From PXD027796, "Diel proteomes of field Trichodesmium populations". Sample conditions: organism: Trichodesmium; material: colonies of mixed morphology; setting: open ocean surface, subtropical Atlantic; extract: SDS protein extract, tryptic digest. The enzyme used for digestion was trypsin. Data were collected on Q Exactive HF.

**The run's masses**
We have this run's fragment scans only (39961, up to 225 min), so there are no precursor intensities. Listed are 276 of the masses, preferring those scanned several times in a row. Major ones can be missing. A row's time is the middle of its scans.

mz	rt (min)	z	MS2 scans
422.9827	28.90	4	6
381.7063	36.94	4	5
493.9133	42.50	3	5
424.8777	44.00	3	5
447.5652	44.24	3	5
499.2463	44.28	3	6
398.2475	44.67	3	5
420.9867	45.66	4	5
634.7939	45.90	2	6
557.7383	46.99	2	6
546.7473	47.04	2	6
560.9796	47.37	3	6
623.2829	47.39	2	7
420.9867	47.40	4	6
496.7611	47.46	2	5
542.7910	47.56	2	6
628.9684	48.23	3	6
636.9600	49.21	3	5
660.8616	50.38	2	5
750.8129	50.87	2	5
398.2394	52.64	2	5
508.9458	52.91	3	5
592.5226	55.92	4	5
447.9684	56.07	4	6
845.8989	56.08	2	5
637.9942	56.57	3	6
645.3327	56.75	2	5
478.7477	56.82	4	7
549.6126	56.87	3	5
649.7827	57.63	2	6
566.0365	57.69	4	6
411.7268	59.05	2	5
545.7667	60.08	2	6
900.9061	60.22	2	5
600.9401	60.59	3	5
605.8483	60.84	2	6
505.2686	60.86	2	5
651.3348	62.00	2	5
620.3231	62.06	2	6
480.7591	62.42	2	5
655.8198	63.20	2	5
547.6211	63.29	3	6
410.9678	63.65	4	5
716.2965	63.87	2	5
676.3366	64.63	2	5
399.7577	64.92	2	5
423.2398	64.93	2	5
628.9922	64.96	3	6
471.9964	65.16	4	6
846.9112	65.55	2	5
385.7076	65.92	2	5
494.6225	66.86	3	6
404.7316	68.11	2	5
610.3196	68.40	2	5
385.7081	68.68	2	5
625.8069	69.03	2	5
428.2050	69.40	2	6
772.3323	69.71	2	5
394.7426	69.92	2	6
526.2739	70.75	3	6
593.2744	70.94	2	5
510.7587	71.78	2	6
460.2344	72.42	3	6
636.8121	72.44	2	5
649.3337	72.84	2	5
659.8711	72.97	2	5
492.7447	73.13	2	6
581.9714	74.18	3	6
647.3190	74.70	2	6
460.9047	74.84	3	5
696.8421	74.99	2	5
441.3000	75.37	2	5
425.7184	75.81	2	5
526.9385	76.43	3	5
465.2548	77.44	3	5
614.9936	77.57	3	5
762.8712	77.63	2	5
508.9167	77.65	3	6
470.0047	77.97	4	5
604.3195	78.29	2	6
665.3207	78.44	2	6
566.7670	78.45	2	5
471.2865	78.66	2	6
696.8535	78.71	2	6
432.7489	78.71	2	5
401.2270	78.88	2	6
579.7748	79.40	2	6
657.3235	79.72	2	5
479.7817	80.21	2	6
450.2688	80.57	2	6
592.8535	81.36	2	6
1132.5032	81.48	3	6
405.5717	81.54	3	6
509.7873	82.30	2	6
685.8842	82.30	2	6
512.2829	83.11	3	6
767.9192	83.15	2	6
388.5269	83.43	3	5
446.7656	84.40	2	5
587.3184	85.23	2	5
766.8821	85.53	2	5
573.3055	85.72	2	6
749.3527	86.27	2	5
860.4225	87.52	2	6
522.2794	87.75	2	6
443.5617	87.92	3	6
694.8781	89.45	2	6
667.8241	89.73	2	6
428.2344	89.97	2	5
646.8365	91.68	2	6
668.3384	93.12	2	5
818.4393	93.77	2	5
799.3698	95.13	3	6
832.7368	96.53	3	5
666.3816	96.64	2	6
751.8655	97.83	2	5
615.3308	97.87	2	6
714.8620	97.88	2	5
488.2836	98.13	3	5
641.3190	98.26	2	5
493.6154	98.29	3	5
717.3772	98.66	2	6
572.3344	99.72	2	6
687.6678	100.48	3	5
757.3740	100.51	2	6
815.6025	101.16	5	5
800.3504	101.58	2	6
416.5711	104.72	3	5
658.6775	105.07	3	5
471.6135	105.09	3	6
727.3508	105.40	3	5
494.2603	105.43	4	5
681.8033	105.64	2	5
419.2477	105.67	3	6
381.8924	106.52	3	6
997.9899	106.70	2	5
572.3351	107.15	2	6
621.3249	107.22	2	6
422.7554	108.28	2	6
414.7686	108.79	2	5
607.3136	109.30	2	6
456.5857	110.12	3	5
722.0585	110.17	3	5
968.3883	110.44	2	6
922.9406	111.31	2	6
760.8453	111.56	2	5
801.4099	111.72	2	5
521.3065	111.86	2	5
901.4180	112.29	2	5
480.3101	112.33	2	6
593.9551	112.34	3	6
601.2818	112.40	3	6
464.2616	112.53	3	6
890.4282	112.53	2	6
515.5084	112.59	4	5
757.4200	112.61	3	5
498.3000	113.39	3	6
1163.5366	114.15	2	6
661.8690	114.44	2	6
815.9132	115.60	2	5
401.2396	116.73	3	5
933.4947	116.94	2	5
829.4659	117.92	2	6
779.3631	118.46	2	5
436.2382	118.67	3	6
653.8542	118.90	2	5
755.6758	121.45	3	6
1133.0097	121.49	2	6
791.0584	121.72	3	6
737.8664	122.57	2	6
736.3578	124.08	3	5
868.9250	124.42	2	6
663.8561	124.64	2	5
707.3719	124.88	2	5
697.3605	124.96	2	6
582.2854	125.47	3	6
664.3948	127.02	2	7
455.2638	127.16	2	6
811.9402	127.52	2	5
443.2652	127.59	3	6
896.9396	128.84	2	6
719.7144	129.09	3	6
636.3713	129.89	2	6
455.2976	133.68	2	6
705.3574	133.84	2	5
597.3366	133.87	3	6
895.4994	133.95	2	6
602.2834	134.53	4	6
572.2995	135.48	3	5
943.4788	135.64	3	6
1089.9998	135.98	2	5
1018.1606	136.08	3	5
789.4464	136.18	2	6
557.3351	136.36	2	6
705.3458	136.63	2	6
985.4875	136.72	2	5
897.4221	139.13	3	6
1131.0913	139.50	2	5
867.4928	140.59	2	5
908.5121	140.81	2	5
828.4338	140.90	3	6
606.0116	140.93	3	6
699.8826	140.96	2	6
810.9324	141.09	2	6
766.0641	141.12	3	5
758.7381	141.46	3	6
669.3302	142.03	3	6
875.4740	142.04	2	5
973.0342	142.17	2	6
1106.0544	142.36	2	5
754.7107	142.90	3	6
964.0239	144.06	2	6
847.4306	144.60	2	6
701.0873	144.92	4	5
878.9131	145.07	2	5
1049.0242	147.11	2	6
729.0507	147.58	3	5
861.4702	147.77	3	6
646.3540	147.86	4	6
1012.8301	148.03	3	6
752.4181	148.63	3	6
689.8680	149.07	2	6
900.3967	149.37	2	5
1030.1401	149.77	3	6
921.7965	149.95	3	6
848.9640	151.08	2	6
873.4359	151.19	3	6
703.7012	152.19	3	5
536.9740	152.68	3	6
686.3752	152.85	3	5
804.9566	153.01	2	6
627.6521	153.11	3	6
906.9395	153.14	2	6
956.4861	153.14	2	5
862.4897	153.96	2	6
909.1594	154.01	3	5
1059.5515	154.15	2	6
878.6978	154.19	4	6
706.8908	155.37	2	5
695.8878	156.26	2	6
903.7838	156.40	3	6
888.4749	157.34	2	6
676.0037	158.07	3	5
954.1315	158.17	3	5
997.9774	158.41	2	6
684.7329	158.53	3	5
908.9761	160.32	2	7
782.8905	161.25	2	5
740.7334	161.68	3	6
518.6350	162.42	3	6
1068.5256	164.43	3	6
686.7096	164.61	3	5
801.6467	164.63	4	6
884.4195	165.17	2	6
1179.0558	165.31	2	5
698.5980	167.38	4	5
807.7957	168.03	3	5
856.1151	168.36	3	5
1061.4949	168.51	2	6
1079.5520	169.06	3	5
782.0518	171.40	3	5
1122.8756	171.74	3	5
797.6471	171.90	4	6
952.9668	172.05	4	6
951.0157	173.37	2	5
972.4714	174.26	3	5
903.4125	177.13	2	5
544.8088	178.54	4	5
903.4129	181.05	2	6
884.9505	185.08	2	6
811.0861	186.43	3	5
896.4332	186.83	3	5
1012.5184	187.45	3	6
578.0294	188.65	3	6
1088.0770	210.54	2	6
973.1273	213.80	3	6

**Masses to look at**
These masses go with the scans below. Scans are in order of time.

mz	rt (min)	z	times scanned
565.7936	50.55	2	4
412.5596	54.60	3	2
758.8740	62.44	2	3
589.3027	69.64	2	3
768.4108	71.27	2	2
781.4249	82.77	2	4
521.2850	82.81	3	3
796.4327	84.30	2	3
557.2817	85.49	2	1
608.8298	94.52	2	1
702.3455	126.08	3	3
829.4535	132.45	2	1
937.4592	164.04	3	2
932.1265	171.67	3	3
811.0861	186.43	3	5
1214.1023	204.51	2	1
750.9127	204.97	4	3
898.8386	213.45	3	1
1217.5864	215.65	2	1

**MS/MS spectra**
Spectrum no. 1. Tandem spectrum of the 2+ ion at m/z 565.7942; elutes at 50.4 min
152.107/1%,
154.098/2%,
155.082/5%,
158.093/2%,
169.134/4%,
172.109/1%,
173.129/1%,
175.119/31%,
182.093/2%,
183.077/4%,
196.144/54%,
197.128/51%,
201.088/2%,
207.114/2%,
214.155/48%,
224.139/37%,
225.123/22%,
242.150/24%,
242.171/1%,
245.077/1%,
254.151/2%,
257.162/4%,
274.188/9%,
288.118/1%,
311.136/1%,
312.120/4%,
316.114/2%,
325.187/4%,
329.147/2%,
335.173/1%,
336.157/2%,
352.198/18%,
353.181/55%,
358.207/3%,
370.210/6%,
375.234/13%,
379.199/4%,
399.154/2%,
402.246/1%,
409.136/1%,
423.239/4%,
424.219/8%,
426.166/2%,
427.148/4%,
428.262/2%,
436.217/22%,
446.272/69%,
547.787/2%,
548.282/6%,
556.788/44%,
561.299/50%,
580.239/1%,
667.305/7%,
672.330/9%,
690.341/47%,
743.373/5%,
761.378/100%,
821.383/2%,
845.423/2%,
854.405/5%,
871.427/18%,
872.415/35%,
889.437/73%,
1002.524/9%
Assignment: QLQAEDATVR - high, 99%
Peak assignments:
- y(1)-17, 158.09
- y(1), 175.12
- internal AE-18, 183.08
- internal AE, 201.09
- a(2), 214.16
- b(2)-18, 224.14
- b(2)-17, 225.12
- b(2), 242.15
- internal ED, 245.08
- y(2)-17, 257.16
- y(2), 274.19
- internal DAT, 288.12
- internal QAE-18, 311.14
- internal AED, 316.11
- internal QAE, 329.15
- b(3)-18, 352.20
- b(3)-17, 353.18
- y(3)-17, 358.21
- b(3), 370.21
- y(3), 375.23
- b(4)-18, 423.24
- b(4)-17, 424.22
- y(4)-18, 428.26
- y(8)-18^2, 436.22
- y(4), 446.27
- prec-18^2, 556.79
- y(5), 561.30
- b(6)-18, 667.31
- y(6)-18, 672.33
- y(6), 690.34
- y(7)-18, 743.37
- y(7), 761.38
- y(8)-18, 871.43
- y(8)-17, 872.42
- y(8), 889.44
- y(9), 1002.52

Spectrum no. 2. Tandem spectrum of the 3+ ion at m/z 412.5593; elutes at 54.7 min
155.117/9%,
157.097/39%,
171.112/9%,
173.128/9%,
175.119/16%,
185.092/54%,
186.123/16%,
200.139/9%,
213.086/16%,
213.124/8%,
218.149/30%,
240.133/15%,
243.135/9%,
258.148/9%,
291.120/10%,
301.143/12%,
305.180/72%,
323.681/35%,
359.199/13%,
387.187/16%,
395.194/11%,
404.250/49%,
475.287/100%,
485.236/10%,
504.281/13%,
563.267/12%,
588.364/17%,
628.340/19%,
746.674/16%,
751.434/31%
Assignment: SPDGKYIAVSAK - high, 99%
Peak assignments:
- a(2), 157.10
- internal AV, 171.11
- b(2), 185.09
- internal GK, 186.12
- y(2)-18, 200.14
- internal PD, 213.09
- y(2), 218.15
- y(3), 305.18
- y(4), 404.25
- y(5), 475.29
- b(5), 485.24
- y(7), 751.43

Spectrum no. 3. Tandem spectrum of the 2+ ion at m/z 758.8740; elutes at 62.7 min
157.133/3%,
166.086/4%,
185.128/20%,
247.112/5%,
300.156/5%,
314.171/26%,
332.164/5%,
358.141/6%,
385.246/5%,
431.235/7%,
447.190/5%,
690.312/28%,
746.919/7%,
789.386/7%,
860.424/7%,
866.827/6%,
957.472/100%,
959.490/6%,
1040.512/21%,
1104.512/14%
Assignment: IADLM[+15.9949]PAVGSDQQR - medium, 65% / IAEVM[+15.9949]PAVGSDQQR - very low, 25%
More than one sequence is compatible with the scan.
Peak assignments (best match):
- a(2), 157.13
- b(2), 185.13
- b(3), 300.16
- y(3), 431.24
- internal ADLM[+15.9949], 447.19
- y(6), 690.31
- y(7), 789.39
- y(8), 860.42
- y(9), 957.47
- y(10)-64, 1040.51
- y(10), 1104.51

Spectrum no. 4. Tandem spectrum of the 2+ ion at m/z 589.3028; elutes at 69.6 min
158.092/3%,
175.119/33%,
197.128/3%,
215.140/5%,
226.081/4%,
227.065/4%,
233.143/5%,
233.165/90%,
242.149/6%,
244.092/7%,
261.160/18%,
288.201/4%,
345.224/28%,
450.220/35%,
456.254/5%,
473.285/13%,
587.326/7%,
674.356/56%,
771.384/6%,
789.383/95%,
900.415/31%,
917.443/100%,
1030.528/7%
Assignment: FLQDSNQGIR - high, 99%
Peak assignments:
- y(1)-17, 158.09
- y(1), 175.12
- a(2), 233.17
- internal LQ, 242.15
- internal QD, 244.09
- b(2), 261.16
- y(2), 288.20
- y(3), 345.22
- y(8)-18^2, 450.22
- y(4)-17, 456.25
- y(4), 473.29
- y(5), 587.33
- y(6), 674.36
- y(7), 789.38
- y(8)-17, 900.42
- y(8), 917.44
- y(9), 1030.53

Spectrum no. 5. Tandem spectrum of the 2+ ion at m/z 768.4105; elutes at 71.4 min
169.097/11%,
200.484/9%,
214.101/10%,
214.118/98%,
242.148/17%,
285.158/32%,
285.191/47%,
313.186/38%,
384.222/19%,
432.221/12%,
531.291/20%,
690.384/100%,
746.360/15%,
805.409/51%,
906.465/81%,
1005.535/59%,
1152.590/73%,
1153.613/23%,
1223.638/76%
Assignment: AAAVAFVTN[+0.9840]TASQRK - high, 98%
Peak assignments:
- b(3), 214.12
- internal AAV, 242.15
- a(4), 285.19
- b(4), 313.19
- b(5), 384.22
- b(6), 531.29
- y(6), 690.38
- y(7), 805.41
- y(8), 906.47
- y(9), 1005.54
- y(10), 1152.59
- y(11), 1223.64

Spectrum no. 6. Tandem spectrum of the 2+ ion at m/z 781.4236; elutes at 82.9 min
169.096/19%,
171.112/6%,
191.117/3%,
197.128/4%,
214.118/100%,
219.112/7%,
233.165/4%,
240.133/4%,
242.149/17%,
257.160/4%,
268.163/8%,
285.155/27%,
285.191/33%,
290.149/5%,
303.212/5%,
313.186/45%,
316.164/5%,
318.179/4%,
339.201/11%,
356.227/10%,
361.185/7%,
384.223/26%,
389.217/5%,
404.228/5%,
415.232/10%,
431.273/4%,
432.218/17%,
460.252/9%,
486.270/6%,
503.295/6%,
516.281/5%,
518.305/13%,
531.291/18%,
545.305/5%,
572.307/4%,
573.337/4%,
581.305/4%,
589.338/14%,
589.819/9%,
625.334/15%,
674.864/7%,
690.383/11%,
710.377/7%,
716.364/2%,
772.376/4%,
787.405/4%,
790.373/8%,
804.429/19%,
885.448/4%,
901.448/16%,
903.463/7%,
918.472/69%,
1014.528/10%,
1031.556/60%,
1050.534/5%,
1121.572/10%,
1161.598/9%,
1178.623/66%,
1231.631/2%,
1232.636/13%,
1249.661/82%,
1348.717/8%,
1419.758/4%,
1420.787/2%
Assignment: AAAVAFINNTASQRK - high, 99%
Peak assignments:
- internal AV, 171.11
- internal AF-28, 191.12
- b(3), 214.12
- internal AF, 219.11
- internal AAV, 242.15
- a(4), 285.19
- y(2), 303.21
- b(4), 313.19
- internal VAF, 318.18
- a(5), 356.23
- b(5), 384.22
- internal AVAF, 389.22
- y(3), 431.27
- a(6), 503.30
- y(9)^2, 516.28
- y(4), 518.31
- b(6), 531.29
- y(5)-17, 572.31
- y(10)-17^2, 581.31
- y(5), 589.34
- y(10)^2, 589.82
- y(11)^2, 625.33
- y(12)^2, 674.86
- y(6), 690.38
- y(7)-17, 787.41
- y(7), 804.43
- y(8)-17, 901.45
- y(8), 918.47
- y(9)-17, 1014.53
- y(9), 1031.56
- y(10)-17, 1161.60
- y(10), 1178.62
- y(11)-17, 1232.64
- y(11), 1249.66
- y(12), 1348.72
- y(13), 1419.76

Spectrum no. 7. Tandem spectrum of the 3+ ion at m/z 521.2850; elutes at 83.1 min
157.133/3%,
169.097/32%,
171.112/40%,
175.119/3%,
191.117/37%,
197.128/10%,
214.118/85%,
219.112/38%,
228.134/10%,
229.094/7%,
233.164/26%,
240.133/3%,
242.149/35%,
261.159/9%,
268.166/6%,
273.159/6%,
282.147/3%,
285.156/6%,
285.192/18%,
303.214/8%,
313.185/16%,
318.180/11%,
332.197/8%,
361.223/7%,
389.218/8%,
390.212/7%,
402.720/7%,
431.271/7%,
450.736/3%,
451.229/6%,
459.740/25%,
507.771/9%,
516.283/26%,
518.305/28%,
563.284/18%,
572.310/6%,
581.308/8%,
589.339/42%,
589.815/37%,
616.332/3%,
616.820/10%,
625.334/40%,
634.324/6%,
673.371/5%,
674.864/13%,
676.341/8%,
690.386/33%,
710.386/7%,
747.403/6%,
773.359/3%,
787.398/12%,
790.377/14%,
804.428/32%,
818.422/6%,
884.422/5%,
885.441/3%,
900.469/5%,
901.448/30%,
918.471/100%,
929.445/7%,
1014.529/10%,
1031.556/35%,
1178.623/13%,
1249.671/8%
The same neutral mass as scan 6, in a different charge state and at about the same time. Shared peaks include scan 6's y(8), y(9), y(9)^2, y(10), y(10)^2, y(11), y(11)^2 and y(12)^2.
Assignment: AAAVAFINNTASQRK - high, 99%
Peak assignments:
- internal AV, 171.11
- internal AF-28, 191.12
- b(3), 214.12
- internal AF, 219.11
- internal IN, 228.13
- internal NN, 229.09
- internal FI-28, 233.16
- internal AAV, 242.15
- internal FI, 261.16
- a(4), 285.19
- y(2), 303.21
- b(4), 313.19
- internal VAF, 318.18
- internal AFI, 332.20
- internal AVAF, 389.22
- y(7)^2, 402.72
- y(3), 431.27
- y(8)-18^2, 450.74
- y(8)-17^2, 451.23
- y(8)^2, 459.74
- y(9)-17^2, 507.77
- y(9)^2, 516.28
- y(4), 518.31
- y(5)-17, 572.31
- y(10)-17^2, 581.31
- y(5), 589.34
- y(10)^2, 589.82
- y(11)-18^2, 616.33
- y(11)-17^2, 616.82
- y(11)^2, 625.33
- y(12)^2, 674.86
- y(6), 690.39
- y(13)^2, 710.39
- y(7)-17, 787.40
- y(7), 804.43
- y(8)-18, 900.47
- y(8)-17, 901.45
- y(8), 918.47
- y(9)-17, 1014.53
- y(9), 1031.56
- y(10), 1178.62
- y(11), 1249.67

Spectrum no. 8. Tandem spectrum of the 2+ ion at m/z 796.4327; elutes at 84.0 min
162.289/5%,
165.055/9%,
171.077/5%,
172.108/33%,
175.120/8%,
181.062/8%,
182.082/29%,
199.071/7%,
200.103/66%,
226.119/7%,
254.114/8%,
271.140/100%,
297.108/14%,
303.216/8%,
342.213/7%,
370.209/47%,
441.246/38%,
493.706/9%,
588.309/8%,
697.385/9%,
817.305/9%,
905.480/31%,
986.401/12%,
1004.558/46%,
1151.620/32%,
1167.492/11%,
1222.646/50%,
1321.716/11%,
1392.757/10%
Assignment: [+57.0215]-AAAVAFVTNTASQRK - medium, 75%
Peak assignments:
- a(2), 172.11
- b(2), 200.10
- b(3), 271.14
- y(2), 303.22
- a(4), 342.21
- b(4), 370.21
- b(5), 441.25
- b(6), 588.31
- y(8), 905.48
- y(9), 1004.56
- y(10), 1151.62
- y(11), 1222.65
- y(12), 1321.72
- y(13), 1392.76

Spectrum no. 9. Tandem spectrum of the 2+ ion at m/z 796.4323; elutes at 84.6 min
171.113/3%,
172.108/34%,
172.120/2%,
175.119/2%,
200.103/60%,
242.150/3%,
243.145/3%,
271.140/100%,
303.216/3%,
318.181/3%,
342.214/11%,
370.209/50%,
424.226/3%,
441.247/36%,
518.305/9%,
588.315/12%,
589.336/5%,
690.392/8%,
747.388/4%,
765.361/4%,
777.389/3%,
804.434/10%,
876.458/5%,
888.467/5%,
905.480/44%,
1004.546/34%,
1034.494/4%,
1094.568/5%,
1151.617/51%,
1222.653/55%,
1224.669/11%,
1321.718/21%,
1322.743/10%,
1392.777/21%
Assignment: [+57.0215]-AAAVAFVTNTASQRK - medium, 75%
Peak assignments:
- internal AV, 171.11
- a(2), 172.11
- b(2), 200.10
- internal AAV, 242.15
- a(3), 243.15
- b(3), 271.14
- y(2), 303.22
- internal VAF, 318.18
- a(4), 342.21
- b(4), 370.21
- b(5), 441.25
- y(4), 518.31
- b(6), 588.32
- y(5), 589.34
- y(6), 690.39
- y(7), 804.43
- y(8), 905.48
- y(9), 1004.55
- y(10), 1151.62
- y(11), 1222.65
- y(12), 1321.72

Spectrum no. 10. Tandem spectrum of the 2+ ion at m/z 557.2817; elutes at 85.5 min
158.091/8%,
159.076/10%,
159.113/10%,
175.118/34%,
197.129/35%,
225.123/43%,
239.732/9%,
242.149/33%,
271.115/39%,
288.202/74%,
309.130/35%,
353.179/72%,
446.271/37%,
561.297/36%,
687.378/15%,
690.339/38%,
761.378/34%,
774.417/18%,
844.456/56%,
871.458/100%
Compared with scan 1, the neutral mass is about 17.03 Da lighter. Recurring here: scan 1's y(1), y(4), y(5), y(6) and y(7). Shifted by that mass: that scan's b(2) to 225.12, b(3) to 353.18.
Assignment: [-17.0265]-QLQAEDATVR - high, 99%
Peak assignments:
- y(1)-17, 158.09
- y(1), 175.12
- a(2), 197.13
- b(2), 225.12
- internal LQ, 242.15
- b(3), 353.18
- y(4), 446.27
- y(5), 561.30
- y(6), 690.34
- y(7), 761.38

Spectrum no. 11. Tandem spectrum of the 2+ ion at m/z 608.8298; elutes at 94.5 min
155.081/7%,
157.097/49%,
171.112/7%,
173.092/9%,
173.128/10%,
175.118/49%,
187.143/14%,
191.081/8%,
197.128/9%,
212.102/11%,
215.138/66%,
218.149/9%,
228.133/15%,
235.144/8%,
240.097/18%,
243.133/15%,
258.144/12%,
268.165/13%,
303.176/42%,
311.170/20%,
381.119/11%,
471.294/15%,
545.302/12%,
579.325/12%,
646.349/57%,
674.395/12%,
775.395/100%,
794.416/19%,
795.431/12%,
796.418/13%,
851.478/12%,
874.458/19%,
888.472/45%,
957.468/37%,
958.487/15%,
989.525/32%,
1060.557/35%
Assignment: GVATIETIEQR - high, 98%
Peak assignments:
- internal AT-18, 155.08
- b(2), 157.10
- internal VA, 171.11
- internal AT, 173.09
- y(1), 175.12
- internal TI-28, 187.14
- internal TI-18, 197.13
- internal TI, 215.14
- b(3), 228.13
- internal IE, 243.13
- y(2), 303.18
- b(4)-18, 311.17
- y(4), 545.30
- y(5), 646.35
- y(6), 775.40
- y(7), 888.47
- y(8), 989.53
- y(9), 1060.56

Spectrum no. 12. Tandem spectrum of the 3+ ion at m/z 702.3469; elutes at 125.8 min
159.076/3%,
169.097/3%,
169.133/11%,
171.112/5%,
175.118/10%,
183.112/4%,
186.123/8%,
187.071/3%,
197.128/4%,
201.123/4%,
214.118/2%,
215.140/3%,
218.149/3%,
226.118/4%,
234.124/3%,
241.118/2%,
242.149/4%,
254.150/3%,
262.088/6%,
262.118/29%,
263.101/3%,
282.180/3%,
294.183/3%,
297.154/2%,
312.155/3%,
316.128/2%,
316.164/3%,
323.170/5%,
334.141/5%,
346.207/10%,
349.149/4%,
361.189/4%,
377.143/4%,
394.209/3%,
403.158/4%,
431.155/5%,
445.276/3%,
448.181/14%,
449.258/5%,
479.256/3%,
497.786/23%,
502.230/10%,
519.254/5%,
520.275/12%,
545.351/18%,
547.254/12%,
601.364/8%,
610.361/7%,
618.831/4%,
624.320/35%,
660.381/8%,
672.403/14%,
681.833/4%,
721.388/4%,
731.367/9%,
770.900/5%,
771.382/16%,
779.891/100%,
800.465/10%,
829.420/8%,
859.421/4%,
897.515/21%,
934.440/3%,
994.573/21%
Assignment: ADFNVPVDNGSITDDTRIR - high, 99%
Peak assignments:
- a(2), 159.08
- internal VP-28, 169.13
- y(1), 175.12
- internal SI-18, 183.11
- internal NV-28, 186.12
- b(2), 187.07
- internal VP, 197.13
- internal SI, 201.12
- internal NV, 214.12
- internal IT, 215.14
- internal FN-28, 234.12
- internal FN, 262.12
- internal DF, 263.10
- internal PVD, 312.16
- b(3)-18, 316.13
- b(3), 334.14
- internal FNV, 361.19
- internal DFN, 377.14
- b(4)-17, 431.16
- b(4), 448.18
- a(5), 519.25
- y(4), 545.35
- b(5), 547.25
- y(11)^2, 624.32
- y(5), 660.38
- y(12)^2, 681.83
- y(13)^2, 731.37
- y(14)-17^2, 771.38
- y(14)^2, 779.89
- y(15)^2, 829.42
- y(7)-17, 859.42

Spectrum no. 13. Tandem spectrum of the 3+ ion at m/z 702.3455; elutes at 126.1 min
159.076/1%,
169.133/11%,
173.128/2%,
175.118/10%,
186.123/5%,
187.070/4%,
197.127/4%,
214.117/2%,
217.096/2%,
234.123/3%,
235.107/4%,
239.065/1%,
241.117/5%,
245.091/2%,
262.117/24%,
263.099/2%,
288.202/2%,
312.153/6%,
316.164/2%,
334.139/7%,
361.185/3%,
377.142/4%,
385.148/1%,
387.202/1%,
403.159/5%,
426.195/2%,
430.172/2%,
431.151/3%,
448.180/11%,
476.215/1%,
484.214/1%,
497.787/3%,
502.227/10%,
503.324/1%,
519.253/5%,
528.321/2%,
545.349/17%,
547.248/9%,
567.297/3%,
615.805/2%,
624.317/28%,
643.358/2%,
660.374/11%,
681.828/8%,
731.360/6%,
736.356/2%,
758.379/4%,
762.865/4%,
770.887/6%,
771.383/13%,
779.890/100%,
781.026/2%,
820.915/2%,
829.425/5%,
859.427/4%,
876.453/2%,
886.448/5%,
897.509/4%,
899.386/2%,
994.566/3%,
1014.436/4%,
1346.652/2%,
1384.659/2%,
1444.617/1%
The same precursor as scan 12 and at about the same time. Recurring here: that scan's y(1), y(4), y(5), y(11)^2, y(12)^2, y(13)^2, y(14)^2 and y(15)^2.
Assignment: ADFNVPVDNGSITDDTRIR - high, 99%
Peak assignments:
- a(2), 159.08
- internal VP-28, 169.13
- y(1), 175.12
- internal NV-28, 186.12
- b(2), 187.07
- internal VP, 197.13
- internal NV, 214.12
- internal FN-28, 234.12
- internal DF-28, 235.11
- internal FN, 262.12
- internal DF, 263.10
- y(2), 288.20
- internal PVD, 312.15
- b(3), 334.14
- internal FNV, 361.19
- internal DFN, 377.14
- internal PVDN, 426.20
- b(4)-18, 430.17
- b(4)-17, 431.15
- b(4), 448.18
- internal DFNV, 476.22
- a(5), 519.25
- y(4)-17, 528.32
- y(4), 545.35
- b(5), 547.25
- y(10)^2, 567.30
- y(11)-17^2, 615.81
- y(11)^2, 624.32
- y(5), 660.37
- y(12)^2, 681.83
- y(13)^2, 731.36
- y(6)-17, 758.38
- y(14)-18^2, 770.89
- y(14)-17^2, 771.38
- y(14)^2, 779.89
- y(15)-17^2, 820.92
- y(15)^2, 829.43
- y(7)-17, 859.43
- y(7), 876.45
- y(16)^2, 886.45

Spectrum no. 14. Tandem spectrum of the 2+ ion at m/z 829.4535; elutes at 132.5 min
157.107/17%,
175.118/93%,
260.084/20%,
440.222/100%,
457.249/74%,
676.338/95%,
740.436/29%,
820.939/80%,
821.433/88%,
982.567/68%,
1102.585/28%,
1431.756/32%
Assignment: RAYGIDEIALVPGQR - fairly high, 90%
Peak assignments:
- y(1)-18, 157.11
- y(1), 175.12
- y(4)-17, 440.22
- y(4), 457.25
- b(6), 676.34
- y(7), 740.44
- prec-17^2, 820.94
- y(9), 982.57
- b(10), 1102.59

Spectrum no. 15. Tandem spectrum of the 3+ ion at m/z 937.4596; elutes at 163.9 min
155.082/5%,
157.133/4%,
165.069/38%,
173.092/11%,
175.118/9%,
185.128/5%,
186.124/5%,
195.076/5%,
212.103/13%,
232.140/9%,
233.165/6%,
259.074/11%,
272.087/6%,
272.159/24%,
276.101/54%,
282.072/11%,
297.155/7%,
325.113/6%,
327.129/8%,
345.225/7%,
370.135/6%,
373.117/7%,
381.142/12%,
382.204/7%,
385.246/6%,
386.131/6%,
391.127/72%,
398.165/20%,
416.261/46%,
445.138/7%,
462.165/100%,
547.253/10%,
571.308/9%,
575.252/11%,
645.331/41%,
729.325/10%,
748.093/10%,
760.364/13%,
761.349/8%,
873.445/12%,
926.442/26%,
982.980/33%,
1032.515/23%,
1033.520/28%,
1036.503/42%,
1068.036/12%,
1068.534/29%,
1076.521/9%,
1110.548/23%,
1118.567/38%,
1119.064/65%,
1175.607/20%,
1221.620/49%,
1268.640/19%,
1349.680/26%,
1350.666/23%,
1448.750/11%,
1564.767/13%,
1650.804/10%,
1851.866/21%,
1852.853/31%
Assignment: M[+15.9949]QDAITAVINSSDVQGKYLDNDALGR - high, 99%
Peak assignments:
- internal TA-18, 155.08
- internal AI-28, 157.13
- internal TA, 173.09
- y(1), 175.12
- internal AI, 185.13
- internal GK, 186.12
- b(2)-64, 212.10
- y(2), 232.14
- b(2)-17, 259.07
- internal TAV, 272.16
- b(2), 276.10
- b(3)-64, 327.13
- y(3), 345.23
- b(3)-18, 373.12
- internal ITAV, 385.25
- b(3), 391.13
- b(4)-64, 398.17
- y(4), 416.26
- b(4)-17, 445.14
- b(4), 462.17
- a(5), 547.25
- b(5), 575.25
- y(6), 645.33
- b(7)-18, 729.33
- y(7), 760.36
- y(8), 873.45
- y(17)^2, 926.44
- y(18)^2, 982.98
- y(19)^2, 1032.52
- y(9), 1036.50
- y(20)^2, 1068.04
- y(20)^2 isotope, 1068.53
- y(21)^2, 1118.57
- y(21)^2 isotope, 1119.06
- y(11), 1221.62
- y(12), 1349.68
- y(13), 1448.75
- y(15), 1650.80
- y(17), 1851.87

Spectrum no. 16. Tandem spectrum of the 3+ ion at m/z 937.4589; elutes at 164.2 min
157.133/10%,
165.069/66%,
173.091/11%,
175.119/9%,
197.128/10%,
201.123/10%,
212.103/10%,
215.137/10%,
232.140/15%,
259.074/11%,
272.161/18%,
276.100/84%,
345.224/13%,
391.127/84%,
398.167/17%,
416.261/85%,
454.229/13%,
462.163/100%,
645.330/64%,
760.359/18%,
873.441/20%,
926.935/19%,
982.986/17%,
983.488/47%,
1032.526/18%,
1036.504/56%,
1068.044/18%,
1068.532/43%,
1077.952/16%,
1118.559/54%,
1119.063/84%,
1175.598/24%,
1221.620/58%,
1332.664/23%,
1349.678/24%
The same precursor as scan 15 and at about the same time. Shared peaks include scan 15's y(8), y(9), y(11), y(12), y(18)^2, y(19)^2, y(20)^2 and y(21)^2.
Assignment: M[+15.9949]QDAITAVINSSDVQGKYLDNDALGR - high, 99%
Peak assignments:
- internal TA, 173.09
- y(1), 175.12
- internal IT-18, 197.13
- b(2)-64, 212.10
- internal IT, 215.14
- y(2), 232.14
- b(2)-17, 259.07
- internal TAV, 272.16
- b(2), 276.10
- y(3), 345.22
- b(3), 391.13
- b(4)-64, 398.17
- y(4), 416.26
- b(4), 462.16
- y(6), 645.33
- y(7), 760.36
- y(8), 873.44
- y(18)^2, 982.99
- y(19)^2, 1032.53
- y(9), 1036.50
- y(20)^2, 1068.04
- y(21)^2, 1118.56
- y(21)^2 isotope, 1119.06
- y(11), 1221.62
- y(12), 1349.68

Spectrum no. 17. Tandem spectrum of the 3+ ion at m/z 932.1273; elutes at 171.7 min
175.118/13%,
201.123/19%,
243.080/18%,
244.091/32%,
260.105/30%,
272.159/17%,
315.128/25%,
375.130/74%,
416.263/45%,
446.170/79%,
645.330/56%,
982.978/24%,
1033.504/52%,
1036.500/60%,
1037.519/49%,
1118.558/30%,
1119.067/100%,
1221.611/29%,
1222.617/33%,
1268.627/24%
Compared with scan 16, this peptide measures about 15.99 Da lighter. Shared peaks include that scan's y(1), y(4), y(6), y(9), y(11), y(18)^2 and y(21)^2. Shifted by that mass: scan 16's b(2) to 260.11, b(3) to 375.13, b(4) to 446.17.
Assignment: MQDAITAVINSSDVQGKYLDNDALGR - fairly high, 90%
Peak assignments:
- y(1), 175.12
- b(2)-17, 243.08
- internal QD, 244.09
- b(2), 260.11
- internal TAV, 272.16
- internal QDA, 315.13
- b(3), 375.13
- y(4), 416.26
- b(4), 446.17
- y(6), 645.33
- y(18)^2, 982.98
- y(9), 1036.50
- y(21)^2, 1118.56
- y(11), 1221.61
- y(11) isotope, 1222.62

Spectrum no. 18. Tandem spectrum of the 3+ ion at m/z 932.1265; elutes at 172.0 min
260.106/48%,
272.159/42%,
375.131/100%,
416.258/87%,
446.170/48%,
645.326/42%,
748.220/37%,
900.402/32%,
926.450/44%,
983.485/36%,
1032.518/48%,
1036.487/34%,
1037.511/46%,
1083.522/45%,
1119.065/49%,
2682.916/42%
The same precursor as scan 17 and at about the same time. Shared peaks include that scan's b(2), b(3), b(4), y(4), y(6) and y(9).
Assignment: MQDAITAVINSSDVQGKYLDNDALGR - fairly high, 90%
Peak assignments:
- b(2), 260.11
- internal TAV, 272.16
- b(3), 375.13
- y(4), 416.26
- b(4), 446.17
- y(6), 645.33
- y(17)^2, 926.45
- y(19)^2, 1032.52
- y(9), 1036.49

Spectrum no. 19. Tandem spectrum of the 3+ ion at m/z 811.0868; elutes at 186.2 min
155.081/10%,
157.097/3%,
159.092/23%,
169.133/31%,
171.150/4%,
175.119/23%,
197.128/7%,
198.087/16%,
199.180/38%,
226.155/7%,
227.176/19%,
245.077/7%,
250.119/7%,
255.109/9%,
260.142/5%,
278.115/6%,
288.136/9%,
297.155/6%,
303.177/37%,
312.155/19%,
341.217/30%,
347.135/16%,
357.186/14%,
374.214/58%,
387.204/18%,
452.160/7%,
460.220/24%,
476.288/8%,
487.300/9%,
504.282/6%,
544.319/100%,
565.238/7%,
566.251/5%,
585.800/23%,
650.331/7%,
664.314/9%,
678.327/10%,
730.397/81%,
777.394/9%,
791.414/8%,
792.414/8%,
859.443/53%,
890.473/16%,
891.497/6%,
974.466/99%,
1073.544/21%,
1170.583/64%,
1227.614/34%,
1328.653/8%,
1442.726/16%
Assignment: LINYC[+57.0215]LVVGGTGPLDEWGIAGAR - high, 99%
Peak assignments:
- internal GP, 155.08
- internal VG, 157.10
- imm W, 159.09
- y(1), 175.12
- a(2), 199.18
- b(2), 227.18
- internal DE, 245.08
- internal NY-28, 250.12
- internal NY, 278.12
- y(3), 303.18
- b(3), 341.22
- y(4)-17, 357.19
- y(4), 374.21
- a(4), 476.29
- y(5), 487.30
- b(4), 504.28
- y(6), 544.32
- b(5), 664.31
- y(7), 730.40
- b(6), 777.39
- y(8), 859.44
- y(9), 974.47

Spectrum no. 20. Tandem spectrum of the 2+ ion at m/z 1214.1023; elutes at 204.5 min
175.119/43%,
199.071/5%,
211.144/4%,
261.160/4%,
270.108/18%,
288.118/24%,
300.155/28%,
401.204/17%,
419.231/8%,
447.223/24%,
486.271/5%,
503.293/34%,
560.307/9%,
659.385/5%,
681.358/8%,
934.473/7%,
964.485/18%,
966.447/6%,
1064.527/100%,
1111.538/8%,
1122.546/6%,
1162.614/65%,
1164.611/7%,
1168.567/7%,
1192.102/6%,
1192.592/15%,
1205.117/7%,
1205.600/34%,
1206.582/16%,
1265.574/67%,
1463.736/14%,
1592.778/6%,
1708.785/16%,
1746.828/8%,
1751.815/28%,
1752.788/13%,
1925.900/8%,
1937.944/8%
Assignment: unknown

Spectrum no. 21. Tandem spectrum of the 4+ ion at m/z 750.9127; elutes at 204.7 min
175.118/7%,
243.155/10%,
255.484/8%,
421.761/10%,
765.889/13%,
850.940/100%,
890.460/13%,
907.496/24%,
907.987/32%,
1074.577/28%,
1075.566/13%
Assignment: YKELQDIIAILGLDELSEEDRLVVAR - low, 60%
Peak assignments:
- y(1), 175.12
- y(13)^2, 765.89
- y(15)^2, 850.94
- b(7), 890.46
- b(9), 1074.58

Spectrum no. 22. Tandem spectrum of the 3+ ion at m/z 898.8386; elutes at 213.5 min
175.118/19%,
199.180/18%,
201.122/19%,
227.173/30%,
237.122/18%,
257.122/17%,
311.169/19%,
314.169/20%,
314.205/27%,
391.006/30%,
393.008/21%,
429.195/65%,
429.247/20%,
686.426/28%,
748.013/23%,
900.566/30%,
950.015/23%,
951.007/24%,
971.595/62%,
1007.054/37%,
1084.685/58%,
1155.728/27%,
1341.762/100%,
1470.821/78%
Assignment: AGQSLLIIAEDIEGEALATLVVNKAR - fairly high, 90%
Peak assignments:
- y(1), 175.12
- internal LL-28, 199.18
- internal SL, 201.12
- internal LL, 227.17
- b(3), 257.12
- internal IAE, 314.17
- internal SLL, 314.21
- internal IAED, 429.20
- y(6), 686.43
- y(8), 900.57
- y(18)^2, 950.02
- y(9), 971.60
- y(10), 1084.69
- y(11), 1155.73
- y(13), 1341.76
- y(14), 1470.82

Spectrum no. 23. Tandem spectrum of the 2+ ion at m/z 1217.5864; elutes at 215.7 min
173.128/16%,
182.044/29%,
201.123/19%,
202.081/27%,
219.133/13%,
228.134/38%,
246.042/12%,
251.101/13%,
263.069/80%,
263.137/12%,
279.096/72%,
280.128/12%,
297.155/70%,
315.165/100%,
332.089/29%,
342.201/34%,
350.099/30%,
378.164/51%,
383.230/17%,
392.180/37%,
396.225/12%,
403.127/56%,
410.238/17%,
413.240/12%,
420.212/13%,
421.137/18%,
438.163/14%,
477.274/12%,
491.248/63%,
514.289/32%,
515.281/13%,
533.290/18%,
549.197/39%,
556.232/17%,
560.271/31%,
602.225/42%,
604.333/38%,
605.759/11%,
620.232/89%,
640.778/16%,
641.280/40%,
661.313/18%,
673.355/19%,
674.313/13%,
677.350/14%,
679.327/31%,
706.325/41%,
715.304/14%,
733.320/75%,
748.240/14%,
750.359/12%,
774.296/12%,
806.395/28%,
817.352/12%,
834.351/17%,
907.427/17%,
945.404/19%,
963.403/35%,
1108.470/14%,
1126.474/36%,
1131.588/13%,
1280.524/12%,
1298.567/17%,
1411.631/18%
Assignment: DM[+15.9949]SAQALTEYTALLDYVINSLS - high, 99%
Peak assignments:
- y(2)-18, 201.12
- internal NS, 202.08
- y(2), 219.13
- internal IN, 228.13
- internal DY-28, 251.10
- b(2), 263.07
- internal YV, 263.14
- internal DY, 279.10
- internal INS-18, 297.16
- internal INS, 315.17
- b(3)-18, 332.09
- internal LLD, 342.20
- b(3), 350.10
- internal DYV, 378.16
- internal LDY, 392.18
- b(4)-18, 403.13
- internal ALLD, 413.24
- y(4), 420.21
- b(4), 421.14
- internal LDYV, 491.25
- y(5)-18, 515.28
- y(5), 533.29
- b(5), 549.20
- b(6)-64, 556.23
- b(6)-18, 602.23
- b(6), 620.23
- b(7)-18, 715.30
- b(7), 733.32
- b(8)-17, 817.35
- b(8), 834.35
- b(9)-18, 945.40
- b(9), 963.40
- b(10)-18, 1108.47
- b(10), 1126.47
- b(12)-18, 1280.52
- b(12), 1298.57
- b(13), 1411.63

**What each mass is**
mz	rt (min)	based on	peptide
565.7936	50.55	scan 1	QLQAEDATVR
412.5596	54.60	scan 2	SPDGKYIAVSAK
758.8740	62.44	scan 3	IADLM[+15.9949]PAVGSDQQR (uncertain)
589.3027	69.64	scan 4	FLQDSNQGIR
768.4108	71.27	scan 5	AAAVAFVTN[+0.9840]TASQRK
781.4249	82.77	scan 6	AAAVAFINNTASQRK
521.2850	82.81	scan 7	AAAVAFINNTASQRK
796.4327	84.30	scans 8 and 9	[+57.0215]-AAAVAFVTNTASQRK (uncertain)
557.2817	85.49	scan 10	[-17.0265]-QLQAEDATVR
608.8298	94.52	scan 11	GVATIETIEQR
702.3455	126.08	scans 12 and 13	ADFNVPVDNGSITDDTRIR
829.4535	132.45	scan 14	RAYGIDEIALVPGQR
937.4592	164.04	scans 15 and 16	M[+15.9949]QDAITAVINSSDVQGKYLDNDALGR
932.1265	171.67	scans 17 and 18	MQDAITAVINSSDVQGKYLDNDALGR
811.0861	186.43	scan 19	LINYC[+57.0215]LVVGGTGPLDEWGIAGAR
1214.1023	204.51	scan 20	unassigned
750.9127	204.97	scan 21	YKELQDIIAILGLDELSEEDRLVVAR (uncertain)
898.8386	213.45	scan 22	AGQSLLIIAEDIEGEALATLVVNKAR
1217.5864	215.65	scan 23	DM[+15.9949]SAQALTEYTALLDYVINSLS